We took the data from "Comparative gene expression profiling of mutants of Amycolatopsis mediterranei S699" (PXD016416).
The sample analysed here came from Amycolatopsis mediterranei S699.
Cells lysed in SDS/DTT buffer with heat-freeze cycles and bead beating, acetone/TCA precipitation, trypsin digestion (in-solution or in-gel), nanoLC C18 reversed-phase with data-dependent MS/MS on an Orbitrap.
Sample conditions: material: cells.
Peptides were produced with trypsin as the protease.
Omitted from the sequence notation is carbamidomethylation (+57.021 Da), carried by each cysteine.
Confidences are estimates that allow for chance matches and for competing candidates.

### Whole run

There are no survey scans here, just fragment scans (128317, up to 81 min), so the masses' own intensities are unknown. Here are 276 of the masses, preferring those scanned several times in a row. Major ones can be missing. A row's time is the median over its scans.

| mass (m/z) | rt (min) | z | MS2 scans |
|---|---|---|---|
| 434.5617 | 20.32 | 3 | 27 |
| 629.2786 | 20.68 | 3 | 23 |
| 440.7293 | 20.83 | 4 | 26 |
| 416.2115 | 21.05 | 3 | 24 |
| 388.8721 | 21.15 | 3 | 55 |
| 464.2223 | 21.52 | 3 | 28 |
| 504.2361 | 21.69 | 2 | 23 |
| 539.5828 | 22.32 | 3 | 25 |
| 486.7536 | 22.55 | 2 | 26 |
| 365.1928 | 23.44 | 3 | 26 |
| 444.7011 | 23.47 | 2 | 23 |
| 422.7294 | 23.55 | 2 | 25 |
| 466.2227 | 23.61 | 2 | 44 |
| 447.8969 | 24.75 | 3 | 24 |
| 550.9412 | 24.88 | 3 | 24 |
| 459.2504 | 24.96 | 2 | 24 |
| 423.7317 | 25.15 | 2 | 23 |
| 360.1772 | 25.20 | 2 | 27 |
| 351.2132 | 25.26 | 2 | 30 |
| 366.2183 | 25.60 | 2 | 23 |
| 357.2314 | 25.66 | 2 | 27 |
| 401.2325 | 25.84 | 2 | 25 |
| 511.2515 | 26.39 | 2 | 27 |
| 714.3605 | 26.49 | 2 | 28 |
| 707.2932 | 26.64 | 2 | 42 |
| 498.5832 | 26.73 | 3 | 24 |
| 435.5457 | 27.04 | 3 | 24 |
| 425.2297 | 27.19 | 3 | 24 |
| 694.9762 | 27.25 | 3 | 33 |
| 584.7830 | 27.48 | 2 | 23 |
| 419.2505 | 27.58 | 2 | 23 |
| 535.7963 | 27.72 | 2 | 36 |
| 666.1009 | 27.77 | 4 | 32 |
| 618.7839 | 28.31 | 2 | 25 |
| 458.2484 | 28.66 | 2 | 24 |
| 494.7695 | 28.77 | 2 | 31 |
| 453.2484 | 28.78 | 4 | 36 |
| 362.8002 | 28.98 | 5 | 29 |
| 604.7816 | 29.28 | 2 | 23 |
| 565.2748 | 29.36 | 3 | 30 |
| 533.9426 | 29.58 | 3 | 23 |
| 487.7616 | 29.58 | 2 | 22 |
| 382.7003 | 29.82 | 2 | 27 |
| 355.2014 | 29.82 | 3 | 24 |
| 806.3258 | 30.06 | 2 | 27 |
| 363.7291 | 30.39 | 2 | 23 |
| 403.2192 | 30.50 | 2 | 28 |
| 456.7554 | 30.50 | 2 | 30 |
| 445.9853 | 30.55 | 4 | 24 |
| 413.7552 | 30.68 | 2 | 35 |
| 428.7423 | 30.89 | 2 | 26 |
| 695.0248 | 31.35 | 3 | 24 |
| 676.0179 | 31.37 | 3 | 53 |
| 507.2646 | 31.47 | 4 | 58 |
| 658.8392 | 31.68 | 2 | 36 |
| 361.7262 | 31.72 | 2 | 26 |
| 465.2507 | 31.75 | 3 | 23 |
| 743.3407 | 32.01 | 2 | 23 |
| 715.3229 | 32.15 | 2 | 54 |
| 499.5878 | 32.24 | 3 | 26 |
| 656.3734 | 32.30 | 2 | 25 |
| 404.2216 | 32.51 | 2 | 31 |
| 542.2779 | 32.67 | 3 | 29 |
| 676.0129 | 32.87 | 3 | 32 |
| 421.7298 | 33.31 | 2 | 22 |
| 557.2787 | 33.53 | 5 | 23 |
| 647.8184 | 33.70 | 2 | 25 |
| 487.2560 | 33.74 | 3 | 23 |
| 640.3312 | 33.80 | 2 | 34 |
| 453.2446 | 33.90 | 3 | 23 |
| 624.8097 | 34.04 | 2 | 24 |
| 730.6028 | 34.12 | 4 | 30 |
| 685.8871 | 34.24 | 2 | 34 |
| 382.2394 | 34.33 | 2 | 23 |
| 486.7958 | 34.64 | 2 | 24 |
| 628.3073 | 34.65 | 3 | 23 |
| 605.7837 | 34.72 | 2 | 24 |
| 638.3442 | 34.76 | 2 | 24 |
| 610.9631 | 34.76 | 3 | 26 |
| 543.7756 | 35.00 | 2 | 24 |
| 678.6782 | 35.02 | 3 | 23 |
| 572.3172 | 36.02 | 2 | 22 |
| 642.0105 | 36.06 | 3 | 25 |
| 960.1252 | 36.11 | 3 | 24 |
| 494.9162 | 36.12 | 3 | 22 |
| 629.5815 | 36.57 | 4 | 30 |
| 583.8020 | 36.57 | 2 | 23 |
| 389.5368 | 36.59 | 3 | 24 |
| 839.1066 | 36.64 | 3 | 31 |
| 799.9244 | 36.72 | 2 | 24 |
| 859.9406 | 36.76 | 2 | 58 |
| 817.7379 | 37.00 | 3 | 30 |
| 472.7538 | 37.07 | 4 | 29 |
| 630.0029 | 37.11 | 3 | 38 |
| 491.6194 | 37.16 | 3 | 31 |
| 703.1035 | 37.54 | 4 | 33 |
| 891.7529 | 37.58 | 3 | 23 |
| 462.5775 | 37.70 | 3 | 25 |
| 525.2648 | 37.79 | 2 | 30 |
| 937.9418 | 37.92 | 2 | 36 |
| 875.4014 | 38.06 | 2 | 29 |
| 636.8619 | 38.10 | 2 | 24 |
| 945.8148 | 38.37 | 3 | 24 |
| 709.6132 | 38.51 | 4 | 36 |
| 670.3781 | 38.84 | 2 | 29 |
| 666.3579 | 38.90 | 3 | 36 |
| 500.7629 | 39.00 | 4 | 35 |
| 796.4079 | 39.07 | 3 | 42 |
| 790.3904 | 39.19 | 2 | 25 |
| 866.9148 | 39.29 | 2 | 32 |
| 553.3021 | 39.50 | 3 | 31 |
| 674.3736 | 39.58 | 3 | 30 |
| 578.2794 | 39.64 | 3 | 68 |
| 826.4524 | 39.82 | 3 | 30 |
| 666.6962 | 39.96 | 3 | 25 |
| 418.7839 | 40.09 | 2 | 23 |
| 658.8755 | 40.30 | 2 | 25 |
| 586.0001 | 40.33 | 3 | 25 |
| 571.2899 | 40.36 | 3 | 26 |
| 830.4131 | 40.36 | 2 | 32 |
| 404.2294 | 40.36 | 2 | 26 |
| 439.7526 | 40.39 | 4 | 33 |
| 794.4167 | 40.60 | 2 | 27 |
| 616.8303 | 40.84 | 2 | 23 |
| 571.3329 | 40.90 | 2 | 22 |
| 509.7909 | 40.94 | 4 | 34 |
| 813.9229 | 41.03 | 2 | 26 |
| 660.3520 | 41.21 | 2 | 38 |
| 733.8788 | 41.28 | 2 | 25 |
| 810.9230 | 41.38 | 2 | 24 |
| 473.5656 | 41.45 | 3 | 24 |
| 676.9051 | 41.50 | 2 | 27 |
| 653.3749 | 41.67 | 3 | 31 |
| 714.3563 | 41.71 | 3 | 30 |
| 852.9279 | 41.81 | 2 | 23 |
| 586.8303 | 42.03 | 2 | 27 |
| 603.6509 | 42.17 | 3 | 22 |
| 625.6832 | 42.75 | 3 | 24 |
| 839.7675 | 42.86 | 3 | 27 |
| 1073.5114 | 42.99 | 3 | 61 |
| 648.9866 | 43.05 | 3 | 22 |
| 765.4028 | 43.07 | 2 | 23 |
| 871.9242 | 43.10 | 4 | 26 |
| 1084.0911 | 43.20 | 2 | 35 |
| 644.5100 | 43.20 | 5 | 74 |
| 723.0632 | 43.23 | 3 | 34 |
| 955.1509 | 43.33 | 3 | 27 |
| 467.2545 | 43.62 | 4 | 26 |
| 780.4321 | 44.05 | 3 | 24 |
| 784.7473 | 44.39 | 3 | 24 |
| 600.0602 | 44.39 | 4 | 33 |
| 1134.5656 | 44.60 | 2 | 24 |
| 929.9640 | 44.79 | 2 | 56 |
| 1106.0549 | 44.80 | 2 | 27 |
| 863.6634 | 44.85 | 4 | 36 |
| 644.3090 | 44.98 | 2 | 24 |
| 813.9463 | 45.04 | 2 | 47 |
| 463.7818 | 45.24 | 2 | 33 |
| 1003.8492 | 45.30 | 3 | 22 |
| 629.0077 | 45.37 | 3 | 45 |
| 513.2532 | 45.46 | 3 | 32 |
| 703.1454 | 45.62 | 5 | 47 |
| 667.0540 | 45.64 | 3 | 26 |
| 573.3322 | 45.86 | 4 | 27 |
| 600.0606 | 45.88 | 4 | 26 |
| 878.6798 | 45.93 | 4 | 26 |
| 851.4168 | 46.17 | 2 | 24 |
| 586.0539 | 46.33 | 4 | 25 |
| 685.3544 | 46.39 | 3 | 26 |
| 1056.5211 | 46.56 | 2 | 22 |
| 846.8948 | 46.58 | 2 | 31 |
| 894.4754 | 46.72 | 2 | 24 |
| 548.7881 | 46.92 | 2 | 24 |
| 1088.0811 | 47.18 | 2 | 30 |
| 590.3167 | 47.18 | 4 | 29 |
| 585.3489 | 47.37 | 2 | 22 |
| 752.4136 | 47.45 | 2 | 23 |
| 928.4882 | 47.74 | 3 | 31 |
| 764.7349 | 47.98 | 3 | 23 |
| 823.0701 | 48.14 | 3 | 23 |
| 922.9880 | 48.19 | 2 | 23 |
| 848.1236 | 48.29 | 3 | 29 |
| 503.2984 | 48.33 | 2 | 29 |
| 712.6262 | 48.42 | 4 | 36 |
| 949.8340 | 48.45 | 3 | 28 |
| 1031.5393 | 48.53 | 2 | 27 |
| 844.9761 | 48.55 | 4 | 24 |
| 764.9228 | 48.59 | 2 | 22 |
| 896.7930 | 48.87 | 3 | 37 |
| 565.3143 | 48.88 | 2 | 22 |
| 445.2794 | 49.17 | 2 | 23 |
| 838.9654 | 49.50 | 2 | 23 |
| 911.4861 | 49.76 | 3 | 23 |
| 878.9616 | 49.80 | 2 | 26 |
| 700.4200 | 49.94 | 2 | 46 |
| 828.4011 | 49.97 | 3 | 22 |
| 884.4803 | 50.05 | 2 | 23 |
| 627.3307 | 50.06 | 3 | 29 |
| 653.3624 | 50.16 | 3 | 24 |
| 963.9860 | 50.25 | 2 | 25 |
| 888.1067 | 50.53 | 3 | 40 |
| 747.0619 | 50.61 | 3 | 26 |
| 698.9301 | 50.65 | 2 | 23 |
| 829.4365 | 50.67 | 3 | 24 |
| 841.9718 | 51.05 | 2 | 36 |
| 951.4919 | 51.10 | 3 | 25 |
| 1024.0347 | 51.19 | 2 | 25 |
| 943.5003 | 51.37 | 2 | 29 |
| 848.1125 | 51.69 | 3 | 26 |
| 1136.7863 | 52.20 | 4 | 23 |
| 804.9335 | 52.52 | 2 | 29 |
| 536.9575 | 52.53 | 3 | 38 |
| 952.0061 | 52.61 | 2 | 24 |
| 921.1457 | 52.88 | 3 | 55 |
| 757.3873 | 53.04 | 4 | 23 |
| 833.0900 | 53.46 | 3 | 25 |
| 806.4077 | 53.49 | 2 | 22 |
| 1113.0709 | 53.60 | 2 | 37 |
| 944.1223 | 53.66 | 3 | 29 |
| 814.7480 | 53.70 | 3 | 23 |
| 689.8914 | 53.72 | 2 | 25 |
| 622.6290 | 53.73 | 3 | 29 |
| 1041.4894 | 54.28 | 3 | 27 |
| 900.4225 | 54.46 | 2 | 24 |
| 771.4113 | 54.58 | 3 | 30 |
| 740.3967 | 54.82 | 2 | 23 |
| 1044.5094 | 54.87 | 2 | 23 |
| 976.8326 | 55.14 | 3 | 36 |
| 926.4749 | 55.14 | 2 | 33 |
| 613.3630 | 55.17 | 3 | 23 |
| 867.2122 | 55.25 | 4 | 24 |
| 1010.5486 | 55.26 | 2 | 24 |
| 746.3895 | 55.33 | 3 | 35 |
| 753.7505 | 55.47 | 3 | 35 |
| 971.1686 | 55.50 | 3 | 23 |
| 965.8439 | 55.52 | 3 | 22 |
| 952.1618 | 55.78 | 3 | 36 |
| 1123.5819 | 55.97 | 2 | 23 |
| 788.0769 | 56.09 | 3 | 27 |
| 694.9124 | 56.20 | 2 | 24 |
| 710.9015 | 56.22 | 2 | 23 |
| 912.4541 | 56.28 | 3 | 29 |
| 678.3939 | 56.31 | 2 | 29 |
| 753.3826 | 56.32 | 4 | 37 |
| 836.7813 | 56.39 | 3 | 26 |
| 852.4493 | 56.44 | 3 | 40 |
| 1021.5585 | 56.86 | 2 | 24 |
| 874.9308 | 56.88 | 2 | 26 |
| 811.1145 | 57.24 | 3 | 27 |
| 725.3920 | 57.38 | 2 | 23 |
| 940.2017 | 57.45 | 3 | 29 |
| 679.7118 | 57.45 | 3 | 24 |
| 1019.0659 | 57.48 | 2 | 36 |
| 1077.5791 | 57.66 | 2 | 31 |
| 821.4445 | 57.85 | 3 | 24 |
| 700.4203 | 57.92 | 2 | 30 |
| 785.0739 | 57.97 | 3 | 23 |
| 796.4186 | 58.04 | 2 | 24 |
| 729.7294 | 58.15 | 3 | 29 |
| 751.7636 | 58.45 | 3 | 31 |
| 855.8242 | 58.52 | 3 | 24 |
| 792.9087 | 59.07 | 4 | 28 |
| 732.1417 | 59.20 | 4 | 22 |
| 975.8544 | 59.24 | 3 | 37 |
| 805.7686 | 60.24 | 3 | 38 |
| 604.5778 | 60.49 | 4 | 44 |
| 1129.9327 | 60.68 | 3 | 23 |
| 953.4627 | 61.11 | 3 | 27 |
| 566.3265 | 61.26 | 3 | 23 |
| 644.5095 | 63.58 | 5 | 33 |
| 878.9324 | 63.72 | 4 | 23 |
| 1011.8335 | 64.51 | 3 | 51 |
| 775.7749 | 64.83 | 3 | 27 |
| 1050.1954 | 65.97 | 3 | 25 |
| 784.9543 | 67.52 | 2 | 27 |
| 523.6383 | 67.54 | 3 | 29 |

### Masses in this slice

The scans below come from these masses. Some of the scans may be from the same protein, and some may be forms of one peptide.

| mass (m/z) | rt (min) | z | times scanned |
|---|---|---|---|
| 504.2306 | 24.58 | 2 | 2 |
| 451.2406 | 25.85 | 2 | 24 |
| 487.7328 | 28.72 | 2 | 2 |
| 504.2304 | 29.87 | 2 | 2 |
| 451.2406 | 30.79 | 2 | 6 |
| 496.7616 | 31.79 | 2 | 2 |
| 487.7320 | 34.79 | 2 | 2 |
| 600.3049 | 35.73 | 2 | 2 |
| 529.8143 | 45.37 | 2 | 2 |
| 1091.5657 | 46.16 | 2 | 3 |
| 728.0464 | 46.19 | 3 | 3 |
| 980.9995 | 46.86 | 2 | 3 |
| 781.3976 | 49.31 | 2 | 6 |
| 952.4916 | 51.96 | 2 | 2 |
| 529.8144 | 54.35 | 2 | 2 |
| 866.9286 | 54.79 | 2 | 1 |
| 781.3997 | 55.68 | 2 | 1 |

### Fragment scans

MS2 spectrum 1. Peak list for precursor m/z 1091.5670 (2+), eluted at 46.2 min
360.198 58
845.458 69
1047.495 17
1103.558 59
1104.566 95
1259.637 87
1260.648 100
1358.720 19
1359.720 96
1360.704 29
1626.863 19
What it could be: {"IEEQGPGIVGVGSNPGFAIGQR": 0.60}
Source protein: Beta-lactamase-like protein (RAM_41580, A0A9R0UDG3), if the peptide is right
Peak identities: 360.198 [y3 +GQR]; 845.458 [y8]; 1103.558 [y11 +GSN]; 1259.637 [y13 +GV]; 1358.720 [y14 +V]; 1260.648 [y13 M+1]

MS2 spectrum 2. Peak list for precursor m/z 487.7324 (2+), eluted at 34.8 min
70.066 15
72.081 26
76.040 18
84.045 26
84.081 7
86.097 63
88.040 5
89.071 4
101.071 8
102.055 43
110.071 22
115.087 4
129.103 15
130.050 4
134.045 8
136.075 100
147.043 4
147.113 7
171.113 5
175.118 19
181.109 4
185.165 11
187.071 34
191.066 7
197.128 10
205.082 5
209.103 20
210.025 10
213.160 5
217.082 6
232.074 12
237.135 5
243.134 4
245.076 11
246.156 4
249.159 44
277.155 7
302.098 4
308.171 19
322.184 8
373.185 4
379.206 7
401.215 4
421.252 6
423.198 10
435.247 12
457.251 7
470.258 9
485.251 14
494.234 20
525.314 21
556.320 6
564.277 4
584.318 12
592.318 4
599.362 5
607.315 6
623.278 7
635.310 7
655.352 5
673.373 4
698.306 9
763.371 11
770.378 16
What it could be: {"YLAHVADEG": 0.99}
Source protein: Beta-lactamase-like protein (RAM_41580, A0A9R0UDG3)
Peak identities: 76.040 [y1 +G]; 205.082 [y2 +E]; 698.306 [y7]; 277.155 [b2 +YL]; 485.251 [b4 +AH]; 584.318 [b5 +V]; 655.352 [b6 +A]; 770.378 [b7 +D]; 187.071 [y2-H2O]; 302.098 [y3-H2O]; 249.159 [a2]; 556.320 [a5]; 171.113 [VA internal]; 181.109 [AH-CO internal]; 209.103 [AH internal]; 217.082 [DE-CO internal]; 237.135 [HV internal]; 245.076 [DE internal]; 308.171 [AHV internal]; 322.184 [LAH internal]; 379.206 [AHVA internal]; 423.198 [HVAD internal]; 72.081 [immonium V]; 84.045 [immonium E-H2O]; 86.097 [immonium L/I]; 88.040 [immonium D]; 102.055 [immonium E]; 110.071 [immonium H]; 136.075 [immonium Y]
Apparently also in the isolation window: VIQAYPER [z=2] - 175.118 [y1]; 213.160 [b2]; 401.215 [y3]; 564.277 [y4]; 635.310 [y5]; 763.371 [y6]

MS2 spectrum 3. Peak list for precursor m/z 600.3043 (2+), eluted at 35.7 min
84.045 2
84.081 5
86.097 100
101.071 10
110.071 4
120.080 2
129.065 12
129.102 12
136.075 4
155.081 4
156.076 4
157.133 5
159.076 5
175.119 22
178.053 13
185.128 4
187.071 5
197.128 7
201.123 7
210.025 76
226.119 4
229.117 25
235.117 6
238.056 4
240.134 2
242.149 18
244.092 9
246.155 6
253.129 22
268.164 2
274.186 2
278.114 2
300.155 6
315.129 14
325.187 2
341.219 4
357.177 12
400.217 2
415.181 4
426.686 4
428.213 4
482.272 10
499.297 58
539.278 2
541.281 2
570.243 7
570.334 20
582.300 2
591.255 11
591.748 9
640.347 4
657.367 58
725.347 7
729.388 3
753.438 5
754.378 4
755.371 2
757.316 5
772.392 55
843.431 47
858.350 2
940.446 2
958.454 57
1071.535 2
What it could be: {"GALDADSAPQVR": 0.99}
Source protein: Anti-sigma factor (RAM_16655, A0A9R0U8J1)
Peak identities: 175.119 [y1 +R]; 274.186 [y2 +V]; 499.297 [y4 +PQ]; 570.334 [y5 +A]; 657.367 [y6 +S]; 772.392 [y7 +D]; 843.431 [y8 +A]; 958.454 [y9 +D]; 1071.535 [y10 +L]; 129.065 [b2 +GA]; 242.149 [b3 +L]; 357.177 [b4 +D]; 428.213 [b5 +A]; 482.272 [y4-NH3]; 754.378 [y7-H2O]; 755.371 [y7-NH3]; 940.446 [y9-H2O]; 101.071 [a2]; 400.217 [a5]; 157.133 [AL-CO internal]; 159.076 [SA internal]; 185.128 [AL internal]; 187.071 [DA internal]; 201.123 [LD-CO internal]; 226.119 [PQ internal]; 229.117 [LD internal]; 300.155 [ALD internal]; 325.187 [PQV internal]; 415.181 [LDAD internal]; 84.045 [immonium Q-NH3]; 86.097 [immonium L/I]

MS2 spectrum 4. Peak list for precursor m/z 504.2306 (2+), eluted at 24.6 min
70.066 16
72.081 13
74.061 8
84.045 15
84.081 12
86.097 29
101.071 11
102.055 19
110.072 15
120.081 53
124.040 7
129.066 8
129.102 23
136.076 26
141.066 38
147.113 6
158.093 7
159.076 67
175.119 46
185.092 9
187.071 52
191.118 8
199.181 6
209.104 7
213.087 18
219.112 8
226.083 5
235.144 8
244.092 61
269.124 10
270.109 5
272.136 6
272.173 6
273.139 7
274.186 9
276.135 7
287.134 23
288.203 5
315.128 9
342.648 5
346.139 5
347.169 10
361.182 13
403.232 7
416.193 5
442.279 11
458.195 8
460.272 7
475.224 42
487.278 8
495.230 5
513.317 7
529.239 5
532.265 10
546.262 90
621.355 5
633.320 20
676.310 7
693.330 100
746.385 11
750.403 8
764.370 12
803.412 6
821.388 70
What it could be: {"GEGAFANGER": 0.99}
Source protein: Inositol-1-monophosphatase (RAM_42855, A0A9R0UDQ6)
Peak identities: 175.119 [y1 +R]; 361.182 [y3 +GE]; 475.224 [y4 +N]; 546.262 [y5 +A]; 693.330 [y6 +F]; 347.169 [y6++]; 764.370 [y7 +A]; 821.388 [y8 +G]; 187.071 [b2 +GE]; 244.092 [b3 +G]; 315.128 [b4 +A]; 158.093 [y1-NH3]; 287.134 [y2-NH3]; 458.195 [y4-NH3]; 529.239 [y5-NH3]; 676.310 [y6-NH3]; 226.083 [b3-H2O]; 159.076 [a2]; 101.071 [GA-CO internal]; 129.066 [GA internal]; 191.118 [AF-CO internal]; 219.112 [AF internal]; 276.135 [GAF internal]; 84.045 [immonium E-H2O]; 102.055 [immonium E]; 120.081 [immonium F]

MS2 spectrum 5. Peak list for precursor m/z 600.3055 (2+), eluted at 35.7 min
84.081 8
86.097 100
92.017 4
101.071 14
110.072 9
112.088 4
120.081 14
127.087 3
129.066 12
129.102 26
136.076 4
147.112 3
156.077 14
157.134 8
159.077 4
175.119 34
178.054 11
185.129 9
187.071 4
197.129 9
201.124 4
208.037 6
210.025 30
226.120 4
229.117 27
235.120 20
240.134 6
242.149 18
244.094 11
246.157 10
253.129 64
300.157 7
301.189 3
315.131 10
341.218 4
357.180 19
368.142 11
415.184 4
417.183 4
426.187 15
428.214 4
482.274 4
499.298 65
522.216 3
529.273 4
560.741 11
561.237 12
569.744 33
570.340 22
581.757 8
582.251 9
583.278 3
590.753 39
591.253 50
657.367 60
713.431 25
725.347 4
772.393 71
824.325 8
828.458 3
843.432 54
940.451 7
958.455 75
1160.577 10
The same precursor as scan 3 and at about the same time. Shared peaks include that scan's b5, y1, y4, y5, y6, y7, y8 and y9.
What it could be: {"GALDADSAPQVR": 0.99}
Source protein: Anti-sigma factor (RAM_16655, A0A9R0U8J1)
Peak identities: 175.119 [y1 +R]; 499.298 [y4 +PQV]; 570.340 [y5 +A]; 657.367 [y6 +S]; 772.393 [y7 +D]; 843.432 [y8 +A]; 958.455 [y9 +D]; 129.066 [b2 +GA]; 242.149 [b3 +L]; 357.180 [b4 +D]; 428.214 [b5 +A]; 482.274 [y4-NH3]; 940.451 [y9-H2O]; 101.071 [a2]; 157.134 [AL-CO internal]; 159.077 [SA internal]; 185.129 [AL internal]; 187.071 [DA internal]; 201.124 [LD-CO internal]; 226.120 [PQ internal]; 229.117 [LD internal]; 300.157 [ALD internal]; 415.184 [LDAD internal]; 86.097 [immonium L/I]; 112.088 [immonium R-NH3]

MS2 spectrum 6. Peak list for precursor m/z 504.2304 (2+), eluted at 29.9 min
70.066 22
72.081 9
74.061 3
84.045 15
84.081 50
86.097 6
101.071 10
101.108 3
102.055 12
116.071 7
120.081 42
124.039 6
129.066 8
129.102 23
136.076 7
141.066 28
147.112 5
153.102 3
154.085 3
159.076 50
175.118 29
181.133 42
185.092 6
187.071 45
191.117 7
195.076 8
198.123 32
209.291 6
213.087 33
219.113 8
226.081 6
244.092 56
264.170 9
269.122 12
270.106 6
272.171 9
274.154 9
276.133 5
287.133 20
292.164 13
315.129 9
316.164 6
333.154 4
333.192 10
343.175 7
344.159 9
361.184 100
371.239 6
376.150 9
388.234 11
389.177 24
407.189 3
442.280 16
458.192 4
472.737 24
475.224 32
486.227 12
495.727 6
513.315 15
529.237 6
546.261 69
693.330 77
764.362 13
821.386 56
Same precursor as scan 4, but 5 min later. The peaks in common include that scan's b4, y1, y3, y4, y5, y6, y7 and y8.
What it could be: {"GEGAFANGER": 0.99}
Source protein: Inositol-1-monophosphatase (RAM_42855, A0A9R0UDQ6)
Peak identities: 175.118 [y1 +R]; 361.184 [y3 +GE]; 475.224 [y4 +N]; 546.261 [y5 +A]; 693.330 [y6 +F]; 764.362 [y7 +A]; 821.386 [y8 +G]; 187.071 [b2 +GE]; 244.092 [b3 +G]; 315.129 [b4 +A]; 287.133 [y2-NH3]; 343.175 [y3-H2O]; 344.159 [y3-NH3]; 529.237 [y5-NH3]; 226.081 [b3-H2O]; 159.076 [a2]; 101.071 [GA-CO internal]; 129.066 [GA internal]; 191.117 [AF-CO internal]; 219.113 [AF internal]; 276.133 [GAF internal]; 333.154 [FAN internal]; 84.045 [immonium E-H2O]; 102.055 [immonium E]; 120.081 [immonium F]

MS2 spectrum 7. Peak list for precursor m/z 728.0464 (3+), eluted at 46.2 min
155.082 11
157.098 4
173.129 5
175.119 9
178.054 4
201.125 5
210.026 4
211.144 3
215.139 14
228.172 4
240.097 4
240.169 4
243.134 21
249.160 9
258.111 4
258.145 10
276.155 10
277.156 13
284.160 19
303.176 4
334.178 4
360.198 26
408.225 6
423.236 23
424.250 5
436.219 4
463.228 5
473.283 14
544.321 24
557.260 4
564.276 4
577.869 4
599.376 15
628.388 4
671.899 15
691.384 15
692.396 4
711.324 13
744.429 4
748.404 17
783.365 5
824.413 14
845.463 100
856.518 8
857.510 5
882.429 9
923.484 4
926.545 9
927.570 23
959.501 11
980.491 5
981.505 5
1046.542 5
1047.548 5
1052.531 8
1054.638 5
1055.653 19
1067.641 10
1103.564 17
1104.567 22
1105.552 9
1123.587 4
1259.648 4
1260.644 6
What it could be: {"IEEQGPGIVGVGSNPGFAIGQR": 0.99}
Source protein: Beta-lactamase-like protein (RAM_41580, A0A9R0UDG3)
Peak identities: 175.119 [y1 +R]; 303.176 [y2 +Q]; 360.198 [y3 +G]; 473.283 [y4 +I]; 544.321 [y5 +A]; 691.384 [y6 +F]; 748.404 [y7 +G]; 845.463 [y8 +P]; 423.236 [y8++]; 959.501 [y9 +N]; 1046.542 [y10 +S]; 1103.564 [y11 +G]; 1259.648 [y13 +GV]; 243.134 [b2 +IE]; 557.260 [b5 +EQG]; 711.324 [b7 +PG]; 824.413 [b8 +I]; 923.484 [b9 +V]; 980.491 [b10 +G]; 215.139 [a2]; 155.082 [GP internal]; 157.098 [VG internal]; 240.097 [EQ-H2O internal]; 258.111 [EQ internal]; 1047.548 [y10 M+1]; 1104.567 [y11 M+1]; 1260.644 [y13 M+1]

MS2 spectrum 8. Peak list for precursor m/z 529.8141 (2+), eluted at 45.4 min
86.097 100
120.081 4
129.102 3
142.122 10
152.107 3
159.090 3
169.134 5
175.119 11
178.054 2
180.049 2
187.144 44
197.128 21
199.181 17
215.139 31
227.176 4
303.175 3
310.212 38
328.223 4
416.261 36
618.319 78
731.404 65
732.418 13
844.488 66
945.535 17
What it could be: {"LTLLSDLGAR": 0.99}
Source protein: Inositol-1-monophosphatase (RAM_42855, A0A9R0UDQ6)
Peak identities: 175.119 [y1 +R]; 303.175 [y3 +GA]; 416.261 [y4 +L]; 618.319 [y6 +SD]; 731.404 [y7 +L]; 844.488 [y8 +L]; 945.535 [y9 +T]; 215.139 [b2 +LT]; 328.223 [b3 +L]; 197.128 [b2-H2O]; 310.212 [b3-H2O]; 187.144 [a2]; 199.181 [LL-CO internal]; 227.176 [LL internal]; 86.097 [immonium L/I]

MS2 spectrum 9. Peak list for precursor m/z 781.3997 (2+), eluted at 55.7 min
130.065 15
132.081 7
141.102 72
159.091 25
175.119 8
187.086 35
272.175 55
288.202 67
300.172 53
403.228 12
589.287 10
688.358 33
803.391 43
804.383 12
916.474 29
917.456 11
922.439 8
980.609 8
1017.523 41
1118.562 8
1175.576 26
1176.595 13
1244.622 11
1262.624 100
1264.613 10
What it could be: {"LWSGTTLDVADDLR": 0.99}
Source protein: Beta-lactamase-like protein (RAM_41580, A0A9R0UDG3)
Peak identities: 175.119 [y1 +R]; 288.202 [y2 +L]; 403.228 [y3 +D]; 589.287 [y5 +AD]; 688.358 [y6 +V]; 803.391 [y7 +D]; 916.474 [y8 +L]; 1017.523 [y9 +T]; 1118.562 [y10 +T]; 1175.576 [y11 +G]; 1262.624 [y12 +S]; 300.172 [b2 +LW]; 1244.622 [y12-H2O]; 272.175 [a2]; 159.091 [immonium W]

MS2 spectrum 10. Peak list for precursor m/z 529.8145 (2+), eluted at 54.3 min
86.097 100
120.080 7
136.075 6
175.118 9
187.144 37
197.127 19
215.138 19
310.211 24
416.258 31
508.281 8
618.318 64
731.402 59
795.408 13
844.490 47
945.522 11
Same precursor as scan 8, but 9 min later. Shared peaks include scan 8's b2, y1, y4, y6, y7 and y8.
What it could be: {"LTLLSDLGAR": 0.99}
Source protein: Inositol-1-monophosphatase (RAM_42855, A0A9R0UDQ6)
Peak identities: 175.118 [y1 +R]; 416.258 [y4 +LGA]; 618.318 [y6 +SD]; 731.402 [y7 +L]; 844.490 [y8 +L]; 215.138 [b2 +LT]; 197.127 [b2-H2O]; 310.211 [b3-H2O]; 187.144 [a2]; 86.097 [immonium L/I]

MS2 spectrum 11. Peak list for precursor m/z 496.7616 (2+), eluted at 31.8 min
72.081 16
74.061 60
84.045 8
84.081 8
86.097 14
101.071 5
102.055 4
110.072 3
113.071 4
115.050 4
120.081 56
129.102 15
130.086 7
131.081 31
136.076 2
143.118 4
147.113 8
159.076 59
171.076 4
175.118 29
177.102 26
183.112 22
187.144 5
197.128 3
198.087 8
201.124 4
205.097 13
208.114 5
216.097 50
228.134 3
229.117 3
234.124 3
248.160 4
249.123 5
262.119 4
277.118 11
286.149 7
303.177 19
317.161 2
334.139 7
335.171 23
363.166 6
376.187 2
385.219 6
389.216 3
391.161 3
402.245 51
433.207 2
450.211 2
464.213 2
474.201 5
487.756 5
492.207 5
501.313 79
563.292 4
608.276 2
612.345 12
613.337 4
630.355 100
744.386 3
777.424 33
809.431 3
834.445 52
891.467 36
What it could be: {"TGGFEVVQR": 0.99}
Source protein: Beta-lactamase-like protein (RAM_41580, A0A9R0UDG3)
Peak identities: 175.118 [y1 +R]; 303.177 [y2 +Q]; 402.245 [y3 +V]; 501.313 [y4 +V]; 630.355 [y5 +E]; 777.424 [y6 +F]; 389.216 [y6++]; 834.445 [y7 +G]; 891.467 [y8 +G]; 159.076 [b2 +TG]; 216.097 [b3 +G]; 363.166 [b4 +F]; 492.207 [b5 +E]; 286.149 [y2-NH3]; 385.219 [y3-NH3]; 612.345 [y5-H2O]; 198.087 [b3-H2O]; 474.201 [b5-H2O]; 74.061 [a1]; 131.081 [a2]; 335.171 [a4]; 464.213 [a5]; 487.756 [precursor-H2O++]; 115.050 [GG internal]; 177.102 [GF-CO internal]; 201.124 [EV-CO internal]; 205.097 [GF internal]; 228.134 [VQ internal]; 229.117 [EV internal]; 249.123 [FE-CO internal]; 262.119 [GGF internal]; 277.118 [FE internal]; 334.139 [GFE internal]; 376.187 [FEV internal]; 391.161 [GGFE internal]; 433.207 [GFEV internal]; 72.081 [immonium V]; 84.045 [immonium E-H2O]; 101.071 [immonium Q]; 102.055 [immonium E]; 120.081 [immonium F]

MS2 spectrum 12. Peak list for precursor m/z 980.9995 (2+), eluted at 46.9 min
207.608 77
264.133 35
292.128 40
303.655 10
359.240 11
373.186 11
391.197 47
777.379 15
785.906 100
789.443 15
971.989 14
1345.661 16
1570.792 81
What it could be: {"QYVPQGGQQWTTLDALR": 0.90}
Source protein: Beta-lactamase-like protein (RAM_41580, A0A9R0UDG3)
Peak identities: 359.240 [y3 +ALR]; 789.443 [y7]; 1570.792 [y14]; 785.906 [y14++]; 292.128 [b2 +QY]; 391.197 [b3 +V]; 777.379 [y14-NH3++]; 373.186 [b3-H2O]; 264.133 [a2]; 971.989 [precursor-H2O++]

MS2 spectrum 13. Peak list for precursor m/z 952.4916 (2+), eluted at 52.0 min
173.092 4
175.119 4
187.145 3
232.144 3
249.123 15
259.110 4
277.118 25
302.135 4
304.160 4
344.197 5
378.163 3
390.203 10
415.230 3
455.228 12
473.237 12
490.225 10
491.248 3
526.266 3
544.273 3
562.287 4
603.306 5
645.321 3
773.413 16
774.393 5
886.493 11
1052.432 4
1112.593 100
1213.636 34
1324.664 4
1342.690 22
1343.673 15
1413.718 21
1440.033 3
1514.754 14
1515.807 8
What it could be: {"EFLTAETPEIGILGEER": 0.90}
Source protein: Inositol-1-monophosphatase (RAM_42855, A0A9R0UDQ6)
Peak identities: 175.119 [y1 +R]; 304.160 [y2 +E]; 490.225 [y4 +GE]; 603.306 [y5 +L]; 773.413 [y7 +GI]; 886.493 [y8 +I]; 1112.593 [y10 +PE]; 1213.636 [y11 +T]; 1342.690 [y12 +E]; 1413.718 [y13 +A]; 1514.754 [y14 +T]; 277.118 [b2 +EF]; 390.203 [b3 +L]; 491.248 [b4 +T]; 562.287 [b5 +A]; 1324.664 [y12-H2O]; 259.110 [b2-H2O]; 473.237 [b4-H2O]; 544.273 [b5-H2O]; 249.123 [a2]; 173.092 [TA internal]; 302.135 [TAE internal]

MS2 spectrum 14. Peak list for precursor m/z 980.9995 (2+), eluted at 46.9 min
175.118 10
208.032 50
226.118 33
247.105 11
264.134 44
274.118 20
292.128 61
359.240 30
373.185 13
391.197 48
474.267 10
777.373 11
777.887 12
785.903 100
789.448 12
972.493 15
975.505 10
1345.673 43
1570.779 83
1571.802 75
The same precursor as scan 12 and at about the same time. The peaks in common include that scan's b2, b3, y3, y7, y14 and y14++.
What it could be: {"QYVPQGGQQWTTLDALR": 0.90}
Source protein: Beta-lactamase-like protein (RAM_41580, A0A9R0UDG3)
Peak identities: 175.118 [y1 +R]; 359.240 [y3 +AL]; 474.267 [y4 +D]; 789.448 [y7 +TTL]; 1345.673 [y12]; 1570.779 [y14 +PQ]; 785.903 [y14++]; 292.128 [b2 +QY]; 391.197 [b3 +V]; 274.118 [b2-H2O]; 373.185 [b3-H2O]; 264.134 [a2]; 972.493 [precursor-NH3++]; 226.118 [PQ internal]

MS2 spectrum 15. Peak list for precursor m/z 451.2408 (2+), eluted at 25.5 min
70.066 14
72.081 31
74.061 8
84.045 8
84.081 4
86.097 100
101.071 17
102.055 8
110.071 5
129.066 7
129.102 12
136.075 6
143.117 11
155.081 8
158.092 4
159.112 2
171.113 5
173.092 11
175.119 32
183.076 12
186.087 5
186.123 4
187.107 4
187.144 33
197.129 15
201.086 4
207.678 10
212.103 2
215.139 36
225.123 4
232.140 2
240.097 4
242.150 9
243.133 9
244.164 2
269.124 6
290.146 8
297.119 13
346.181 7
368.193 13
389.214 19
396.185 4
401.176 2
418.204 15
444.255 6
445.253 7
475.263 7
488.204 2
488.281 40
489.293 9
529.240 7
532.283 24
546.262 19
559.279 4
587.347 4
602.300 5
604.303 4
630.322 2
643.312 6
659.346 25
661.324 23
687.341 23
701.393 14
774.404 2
What it could be: {"EAGGVVVDR": 0.90, "EILQQDR": 0.05}
Source protein: Inositol-1-monophosphatase (RAM_42855, A0A9R0UDQ6)
Peak identities for the leading candidate: 175.119 [y1 +R]; 290.146 [y2 +D]; 389.214 [y3 +V]; 488.281 [y4 +V]; 587.347 [y5 +V]; 701.393 [y7 +GG]; 201.086 [b2 +EA]; 158.092 [y1-NH3]; 183.076 [b2-H2O]; 240.097 [b3-H2O]; 297.119 [b4-H2O]; 396.185 [b5-H2O]; 102.055 [a1]; 173.092 [a2]; 186.087 [AGG internal]; 72.081 [immonium V]; 84.045 [immonium E-H2O]

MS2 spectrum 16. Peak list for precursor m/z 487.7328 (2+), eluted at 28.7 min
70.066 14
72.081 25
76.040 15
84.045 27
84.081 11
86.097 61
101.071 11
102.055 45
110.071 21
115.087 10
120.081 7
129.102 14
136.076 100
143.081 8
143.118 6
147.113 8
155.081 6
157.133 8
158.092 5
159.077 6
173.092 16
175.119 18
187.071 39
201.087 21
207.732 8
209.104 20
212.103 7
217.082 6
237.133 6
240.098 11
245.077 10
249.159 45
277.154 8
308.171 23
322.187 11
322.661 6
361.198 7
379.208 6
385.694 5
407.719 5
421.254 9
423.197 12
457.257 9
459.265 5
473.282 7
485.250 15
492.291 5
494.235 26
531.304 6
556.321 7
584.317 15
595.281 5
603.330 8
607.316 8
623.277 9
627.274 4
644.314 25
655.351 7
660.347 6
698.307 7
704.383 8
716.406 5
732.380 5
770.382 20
The same precursor as scan 2, but 6 min earlier. Recurring here: scan 2's b2, b4, b5, b6, b7, y1 and y7.
What it could be: {"YLAHVADEG": 0.99}
Source protein: Beta-lactamase-like protein (RAM_41580, A0A9R0UDG3)
Peak identities: 76.040 [y1 +G]; 627.274 [y6]; 698.307 [y7 +A]; 277.154 [b2 +YL]; 485.250 [b4 +AH]; 584.317 [b5 +V]; 655.351 [b6 +A]; 770.382 [b7 +D]; 385.694 [b7++]; 187.071 [y2-H2O]; 249.159 [a2]; 457.257 [a4]; 556.321 [a5]; 209.104 [AH internal]; 217.082 [DE-CO internal]; 237.133 [HV internal]; 245.077 [DE internal]; 308.171 [AHV internal]; 322.187 [LAH internal]; 379.208 [AHVA internal]; 421.254 [LAHV internal]; 423.197 [HVAD internal]; 72.081 [immonium V]; 84.045 [immonium E-H2O]; 86.097 [immonium L/I]; 102.055 [immonium E]; 110.071 [immonium H]; 136.076 [immonium Y]

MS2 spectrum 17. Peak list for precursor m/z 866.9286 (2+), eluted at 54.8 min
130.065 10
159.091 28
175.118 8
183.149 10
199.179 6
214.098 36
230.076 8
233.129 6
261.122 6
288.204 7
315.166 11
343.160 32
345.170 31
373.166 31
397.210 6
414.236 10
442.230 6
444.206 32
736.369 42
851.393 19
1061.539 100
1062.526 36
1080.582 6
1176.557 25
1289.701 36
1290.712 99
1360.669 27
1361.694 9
What it could be: {"WWALDPIDGTANFAR": 0.99}
Source protein: Inositol-1-monophosphatase (RAM_42855, A0A9R0UDQ6)
Peak identities: 175.118 [y1 +R]; 736.369 [y7]; 851.393 [y8 +D]; 1061.539 [y10 +PI]; 1176.557 [y11 +D]; 1360.669 [y13 +AL]; 373.166 [b2 +WW]; 444.206 [b3 +A]; 345.170 [a2]; 159.091 [immonium W]
Apparently also in the isolation window: GGDLVPLTATEFELLR [z=2] - 230.076 [b3]; 288.204 [y2]; 343.160 [b4]; 442.230 [b5]; 1289.701 [y11]

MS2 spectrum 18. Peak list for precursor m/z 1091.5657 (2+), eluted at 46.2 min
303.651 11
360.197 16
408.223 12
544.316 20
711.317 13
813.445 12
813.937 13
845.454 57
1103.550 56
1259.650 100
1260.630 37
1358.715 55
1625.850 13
Same neutral mass as scan 7, in a different charge state and at about the same time. Recurring here: scan 7's b7, y3, y5, y8, y11 and y13.
What it could be: {"IEEQGPGIVGVGSNPGFAIGQR": 0.90}
Source protein: Beta-lactamase-like protein (RAM_41580, A0A9R0UDG3)
Peak identities: 360.197 [y3 +GQR]; 544.316 [y5 +AI]; 845.454 [y8 +PGF]; 1103.550 [y11 +GSN]; 1259.650 [y13 +GV]; 1358.715 [y14 +V]; 1625.850 [y17 +PGI]; 813.445 [y17++]; 711.317 [b7]

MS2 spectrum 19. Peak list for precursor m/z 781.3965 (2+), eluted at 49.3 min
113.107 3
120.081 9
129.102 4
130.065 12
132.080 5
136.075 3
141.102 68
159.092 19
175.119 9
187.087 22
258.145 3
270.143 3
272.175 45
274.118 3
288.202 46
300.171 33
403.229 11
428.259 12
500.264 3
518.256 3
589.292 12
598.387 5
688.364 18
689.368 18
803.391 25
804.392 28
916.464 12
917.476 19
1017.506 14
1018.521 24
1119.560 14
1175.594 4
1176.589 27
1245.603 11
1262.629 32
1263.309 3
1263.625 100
The same precursor as scan 9, but 6 min earlier. Shared peaks include that scan's y3, y5, y6, y7, y8, y9, y11 and y12.
What it could be: {"LWSGTTLDVADDLR": 0.99}
Source protein: Beta-lactamase-like protein (RAM_41580, A0A9R0UDG3)
Peak identities: 175.119 [y1 +R]; 288.202 [y2 +L]; 403.229 [y3 +D]; 518.256 [y4 +D]; 589.292 [y5 +A]; 688.364 [y6 +V]; 803.391 [y7 +D]; 916.464 [y8 +L]; 1017.506 [y9 +T]; 1175.594 [y11 +GT]; 1262.629 [y12 +S]; 300.171 [b2 +LW]; 500.264 [y9-H2O++]; 1245.603 [y12-NH3]; 272.175 [a2]; 274.118 [WS internal]; 159.092 [immonium W]

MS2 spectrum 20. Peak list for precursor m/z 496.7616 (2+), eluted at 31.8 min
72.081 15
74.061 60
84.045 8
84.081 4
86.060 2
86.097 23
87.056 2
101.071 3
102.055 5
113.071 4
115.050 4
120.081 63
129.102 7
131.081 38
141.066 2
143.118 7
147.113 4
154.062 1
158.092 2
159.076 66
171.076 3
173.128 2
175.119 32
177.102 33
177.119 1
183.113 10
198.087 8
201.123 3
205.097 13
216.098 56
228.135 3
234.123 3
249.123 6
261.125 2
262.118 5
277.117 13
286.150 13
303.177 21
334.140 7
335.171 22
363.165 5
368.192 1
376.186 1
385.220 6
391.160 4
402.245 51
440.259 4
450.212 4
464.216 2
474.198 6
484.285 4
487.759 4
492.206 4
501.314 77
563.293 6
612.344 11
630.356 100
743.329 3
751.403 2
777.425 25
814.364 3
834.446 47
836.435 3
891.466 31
The same precursor as scan 11 and at about the same time. The peaks in common include that scan's y1, y2, y3, y4, y5, y6, y7 and y8.
What it could be: {"TGGFEVVQR": 0.99}
Source protein: Beta-lactamase-like protein (RAM_41580, A0A9R0UDG3)
Peak identities: 175.119 [y1 +R]; 303.177 [y2 +Q]; 402.245 [y3 +V]; 501.314 [y4 +V]; 630.356 [y5 +E]; 777.425 [y6 +F]; 834.446 [y7 +G]; 891.466 [y8 +G]; 159.076 [b2 +TG]; 216.098 [b3 +G]; 363.165 [b4 +F]; 492.206 [b5 +E]; 158.092 [y1-NH3]; 286.150 [y2-NH3]; 385.220 [y3-NH3]; 484.285 [y4-NH3]; 612.344 [y5-H2O]; 141.066 [b2-H2O]; 198.087 [b3-H2O]; 474.198 [b5-H2O]; 74.061 [a1]; 131.081 [a2]; 335.171 [a4]; 464.216 [a5]; 487.759 [precursor-H2O++]; 87.056 [GG-CO internal]; 115.050 [GG internal]; 177.102 [GF-CO internal]; 205.097 [GF internal]; 228.135 [VQ internal]; 249.123 [FE-CO internal]; 262.118 [GGF internal]; 277.117 [FE internal]; 334.140 [GFE internal]; 376.186 [FEV internal]; 391.160 [GGFE internal]; 72.081 [immonium V]; 84.045 [immonium E-H2O]; 101.071 [immonium Q]; 102.055 [immonium E]; 120.081 [immonium F]

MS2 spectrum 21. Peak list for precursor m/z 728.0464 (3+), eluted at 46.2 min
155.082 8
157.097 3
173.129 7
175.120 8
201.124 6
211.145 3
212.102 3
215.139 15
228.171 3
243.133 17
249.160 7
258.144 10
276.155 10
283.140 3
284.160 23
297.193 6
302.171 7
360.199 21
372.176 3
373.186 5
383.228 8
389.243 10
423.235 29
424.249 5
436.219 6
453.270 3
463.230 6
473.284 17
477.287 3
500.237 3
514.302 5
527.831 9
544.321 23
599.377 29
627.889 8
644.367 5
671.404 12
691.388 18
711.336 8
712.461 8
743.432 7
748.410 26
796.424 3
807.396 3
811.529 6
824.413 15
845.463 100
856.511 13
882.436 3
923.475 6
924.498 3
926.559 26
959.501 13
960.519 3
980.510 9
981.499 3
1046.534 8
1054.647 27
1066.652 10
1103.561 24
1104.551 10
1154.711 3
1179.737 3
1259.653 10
The same precursor as scan 7 and at about the same time. Recurring here: that scan's y6, y7, y8, y8++, y9, y10, y11 and y13.
What it could be: {"IEEQGPGIVGVGSNPGFAIGQR": 0.99}
Source protein: Beta-lactamase-like protein (RAM_41580, A0A9R0UDG3)
Peak identities: 175.120 [y1 +R]; 360.199 [y3 +GQ]; 473.284 [y4 +I]; 544.321 [y5 +A]; 691.388 [y6 +F]; 748.410 [y7 +G]; 845.463 [y8 +P]; 423.235 [y8++]; 959.501 [y9 +N]; 1046.534 [y10 +S]; 1103.561 [y11 +G]; 1259.653 [y13 +GV]; 243.133 [b2 +IE]; 372.176 [b3 +E]; 500.237 [b4 +Q]; 711.336 [b7 +GPG]; 824.413 [b8 +I]; 923.475 [b9 +V]; 980.510 [b10 +G]; 807.396 [b8-NH3]; 215.139 [a2]; 796.424 [a8]; 155.082 [GP internal]; 157.097 [VG internal]; 212.102 [NP internal]; 283.140 [QGP internal]; 373.186 [PGFA internal]
Apparently also in the isolation window: ISTVKDVLPLLEK [z=2] - 201.124 [b2]; 276.155 [y2]; 302.171 [b3]; 389.243 [y3]; 599.377 [y5]; 712.461 [y6]; 743.432 [b7]; 811.529 [y7]; 856.511 [b8]; 926.559 [y8]; 1054.647 [y9]; 1066.652 [b10]; 1179.737 [b11]

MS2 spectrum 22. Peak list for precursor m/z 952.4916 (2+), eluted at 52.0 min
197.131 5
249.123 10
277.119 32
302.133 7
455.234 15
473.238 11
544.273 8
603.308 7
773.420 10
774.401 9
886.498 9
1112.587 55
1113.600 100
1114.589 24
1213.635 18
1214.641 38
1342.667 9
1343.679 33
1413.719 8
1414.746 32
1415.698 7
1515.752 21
The same precursor as scan 13 and at about the same time. Shared peaks include that scan's b2, y5, y7, y8, y10, y11, y12 and y13.
What it could be: {"EFLTAETPEIGILGEER": 0.90}
Source protein: Inositol-1-monophosphatase (RAM_42855, A0A9R0UDQ6)
Peak identities: 603.308 [y5]; 773.420 [y7 +GI]; 886.498 [y8 +I]; 1112.587 [y10 +PE]; 1213.635 [y11 +T]; 1342.667 [y12 +E]; 1413.719 [y13 +A]; 277.119 [b2 +EF]; 1414.746 [b13]; 473.238 [b4-H2O]; 544.273 [b5-H2O]; 249.123 [a2]; 302.133 [TAE internal]

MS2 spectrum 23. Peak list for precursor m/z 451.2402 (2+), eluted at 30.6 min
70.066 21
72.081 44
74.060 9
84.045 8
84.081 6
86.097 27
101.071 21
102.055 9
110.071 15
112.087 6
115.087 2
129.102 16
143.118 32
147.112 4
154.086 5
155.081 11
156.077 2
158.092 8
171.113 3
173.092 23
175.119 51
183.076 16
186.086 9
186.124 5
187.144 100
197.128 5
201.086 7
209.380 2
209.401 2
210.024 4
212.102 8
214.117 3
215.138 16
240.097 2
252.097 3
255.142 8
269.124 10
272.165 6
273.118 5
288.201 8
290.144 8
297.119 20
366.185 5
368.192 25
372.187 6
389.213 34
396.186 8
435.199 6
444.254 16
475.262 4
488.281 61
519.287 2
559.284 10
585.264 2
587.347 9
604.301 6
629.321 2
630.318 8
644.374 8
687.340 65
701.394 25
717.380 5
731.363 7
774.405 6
Same precursor as scan 15, but 5 min later. The peaks in common include scan 15's b2, y1, y2, y3, y4, y5 and y7.
What it could be: {"EAGGVVVDR": 0.99}
Source protein: Inositol-1-monophosphatase (RAM_42855, A0A9R0UDQ6)
Peak identities: 175.119 [y1 +R]; 290.144 [y2 +D]; 389.213 [y3 +V]; 488.281 [y4 +V]; 587.347 [y5 +V]; 644.374 [y6 +G]; 701.394 [y7 +G]; 201.086 [b2 +EA]; 158.092 [y1-NH3]; 273.118 [y2-NH3]; 372.187 [y3-NH3]; 183.076 [b2-H2O]; 240.097 [b3-H2O]; 297.119 [b4-H2O]; 396.186 [b5-H2O]; 102.055 [a1]; 173.092 [a2]; 186.086 [AGG internal]; 214.117 [GGV internal]; 72.081 [immonium V]; 84.045 [immonium E-H2O]; 112.087 [immonium R-NH3]

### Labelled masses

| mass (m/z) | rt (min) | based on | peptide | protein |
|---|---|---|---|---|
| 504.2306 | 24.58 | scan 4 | GEGAFANGER | Inositol-1-monophosphatase (A0A9R0UDQ6) |
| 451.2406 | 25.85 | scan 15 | EAGGVVVDR | Inositol-1-monophosphatase (A0A9R0UDQ6) |
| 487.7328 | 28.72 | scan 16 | YLAHVADEG | Beta-lactamase-like protein (A0A9R0UDG3) |
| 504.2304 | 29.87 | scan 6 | GEGAFANGER | Inositol-1-monophosphatase (A0A9R0UDQ6) |
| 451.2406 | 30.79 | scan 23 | EAGGVVVDR | Inositol-1-monophosphatase (A0A9R0UDQ6) |
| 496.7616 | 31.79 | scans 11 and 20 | TGGFEVVQR | Beta-lactamase-like protein (A0A9R0UDG3) |
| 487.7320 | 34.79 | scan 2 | YLAHVADEG | Beta-lactamase-like protein (A0A9R0UDG3) |
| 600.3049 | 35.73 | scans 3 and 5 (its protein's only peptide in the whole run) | GALDADSAPQVR | Anti-sigma factor (A0A9R0U8J1) (rests on one peptide) |
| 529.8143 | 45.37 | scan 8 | LTLLSDLGAR | Inositol-1-monophosphatase (A0A9R0UDQ6) |
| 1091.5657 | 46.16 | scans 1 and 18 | IEEQGPGIVGVGSNPGFAIGQR | Beta-lactamase-like protein (A0A9R0UDG3) |
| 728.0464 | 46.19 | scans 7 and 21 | IEEQGPGIVGVGSNPGFAIGQR | Beta-lactamase-like protein (A0A9R0UDG3) |
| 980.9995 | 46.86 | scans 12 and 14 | QYVPQGGQQWTTLDALR | Beta-lactamase-like protein (A0A9R0UDG3) |
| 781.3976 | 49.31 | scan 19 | LWSGTTLDVADDLR | Beta-lactamase-like protein (A0A9R0UDG3) |
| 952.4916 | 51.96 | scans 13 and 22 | EFLTAETPEIGILGEER | Inositol-1-monophosphatase (A0A9R0UDQ6) |
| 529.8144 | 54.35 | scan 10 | LTLLSDLGAR | Inositol-1-monophosphatase (A0A9R0UDQ6) |
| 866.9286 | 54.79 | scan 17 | WWALDPIDGTANFAR | Inositol-1-monophosphatase (A0A9R0UDQ6) |
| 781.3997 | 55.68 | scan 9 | LWSGTTLDVADDLR | Beta-lactamase-like protein (A0A9R0UDG3) |

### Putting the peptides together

- Scans 2, 7, 9, 11, 12, 14, 16, 18, 19, 20 and 21: 5 peptides of Beta-lactamase-like protein (RAM_41580, A0A9R0UDG3). These scans cover residues 29-45, 54-75, 152-165, 249-257 and 262-270 of its 270 residues. Scan 1 may belong here too.
- Scans 4, 6, 8, 10, 13, 15, 17, 22 and 23: 5 peptides of Inositol-1-monophosphatase (RAM_42855, A0A9R0UDQ6). These scans cover residues 52-68, 78-92, 128-137, 170-179 and 223-231 of its 266 residues.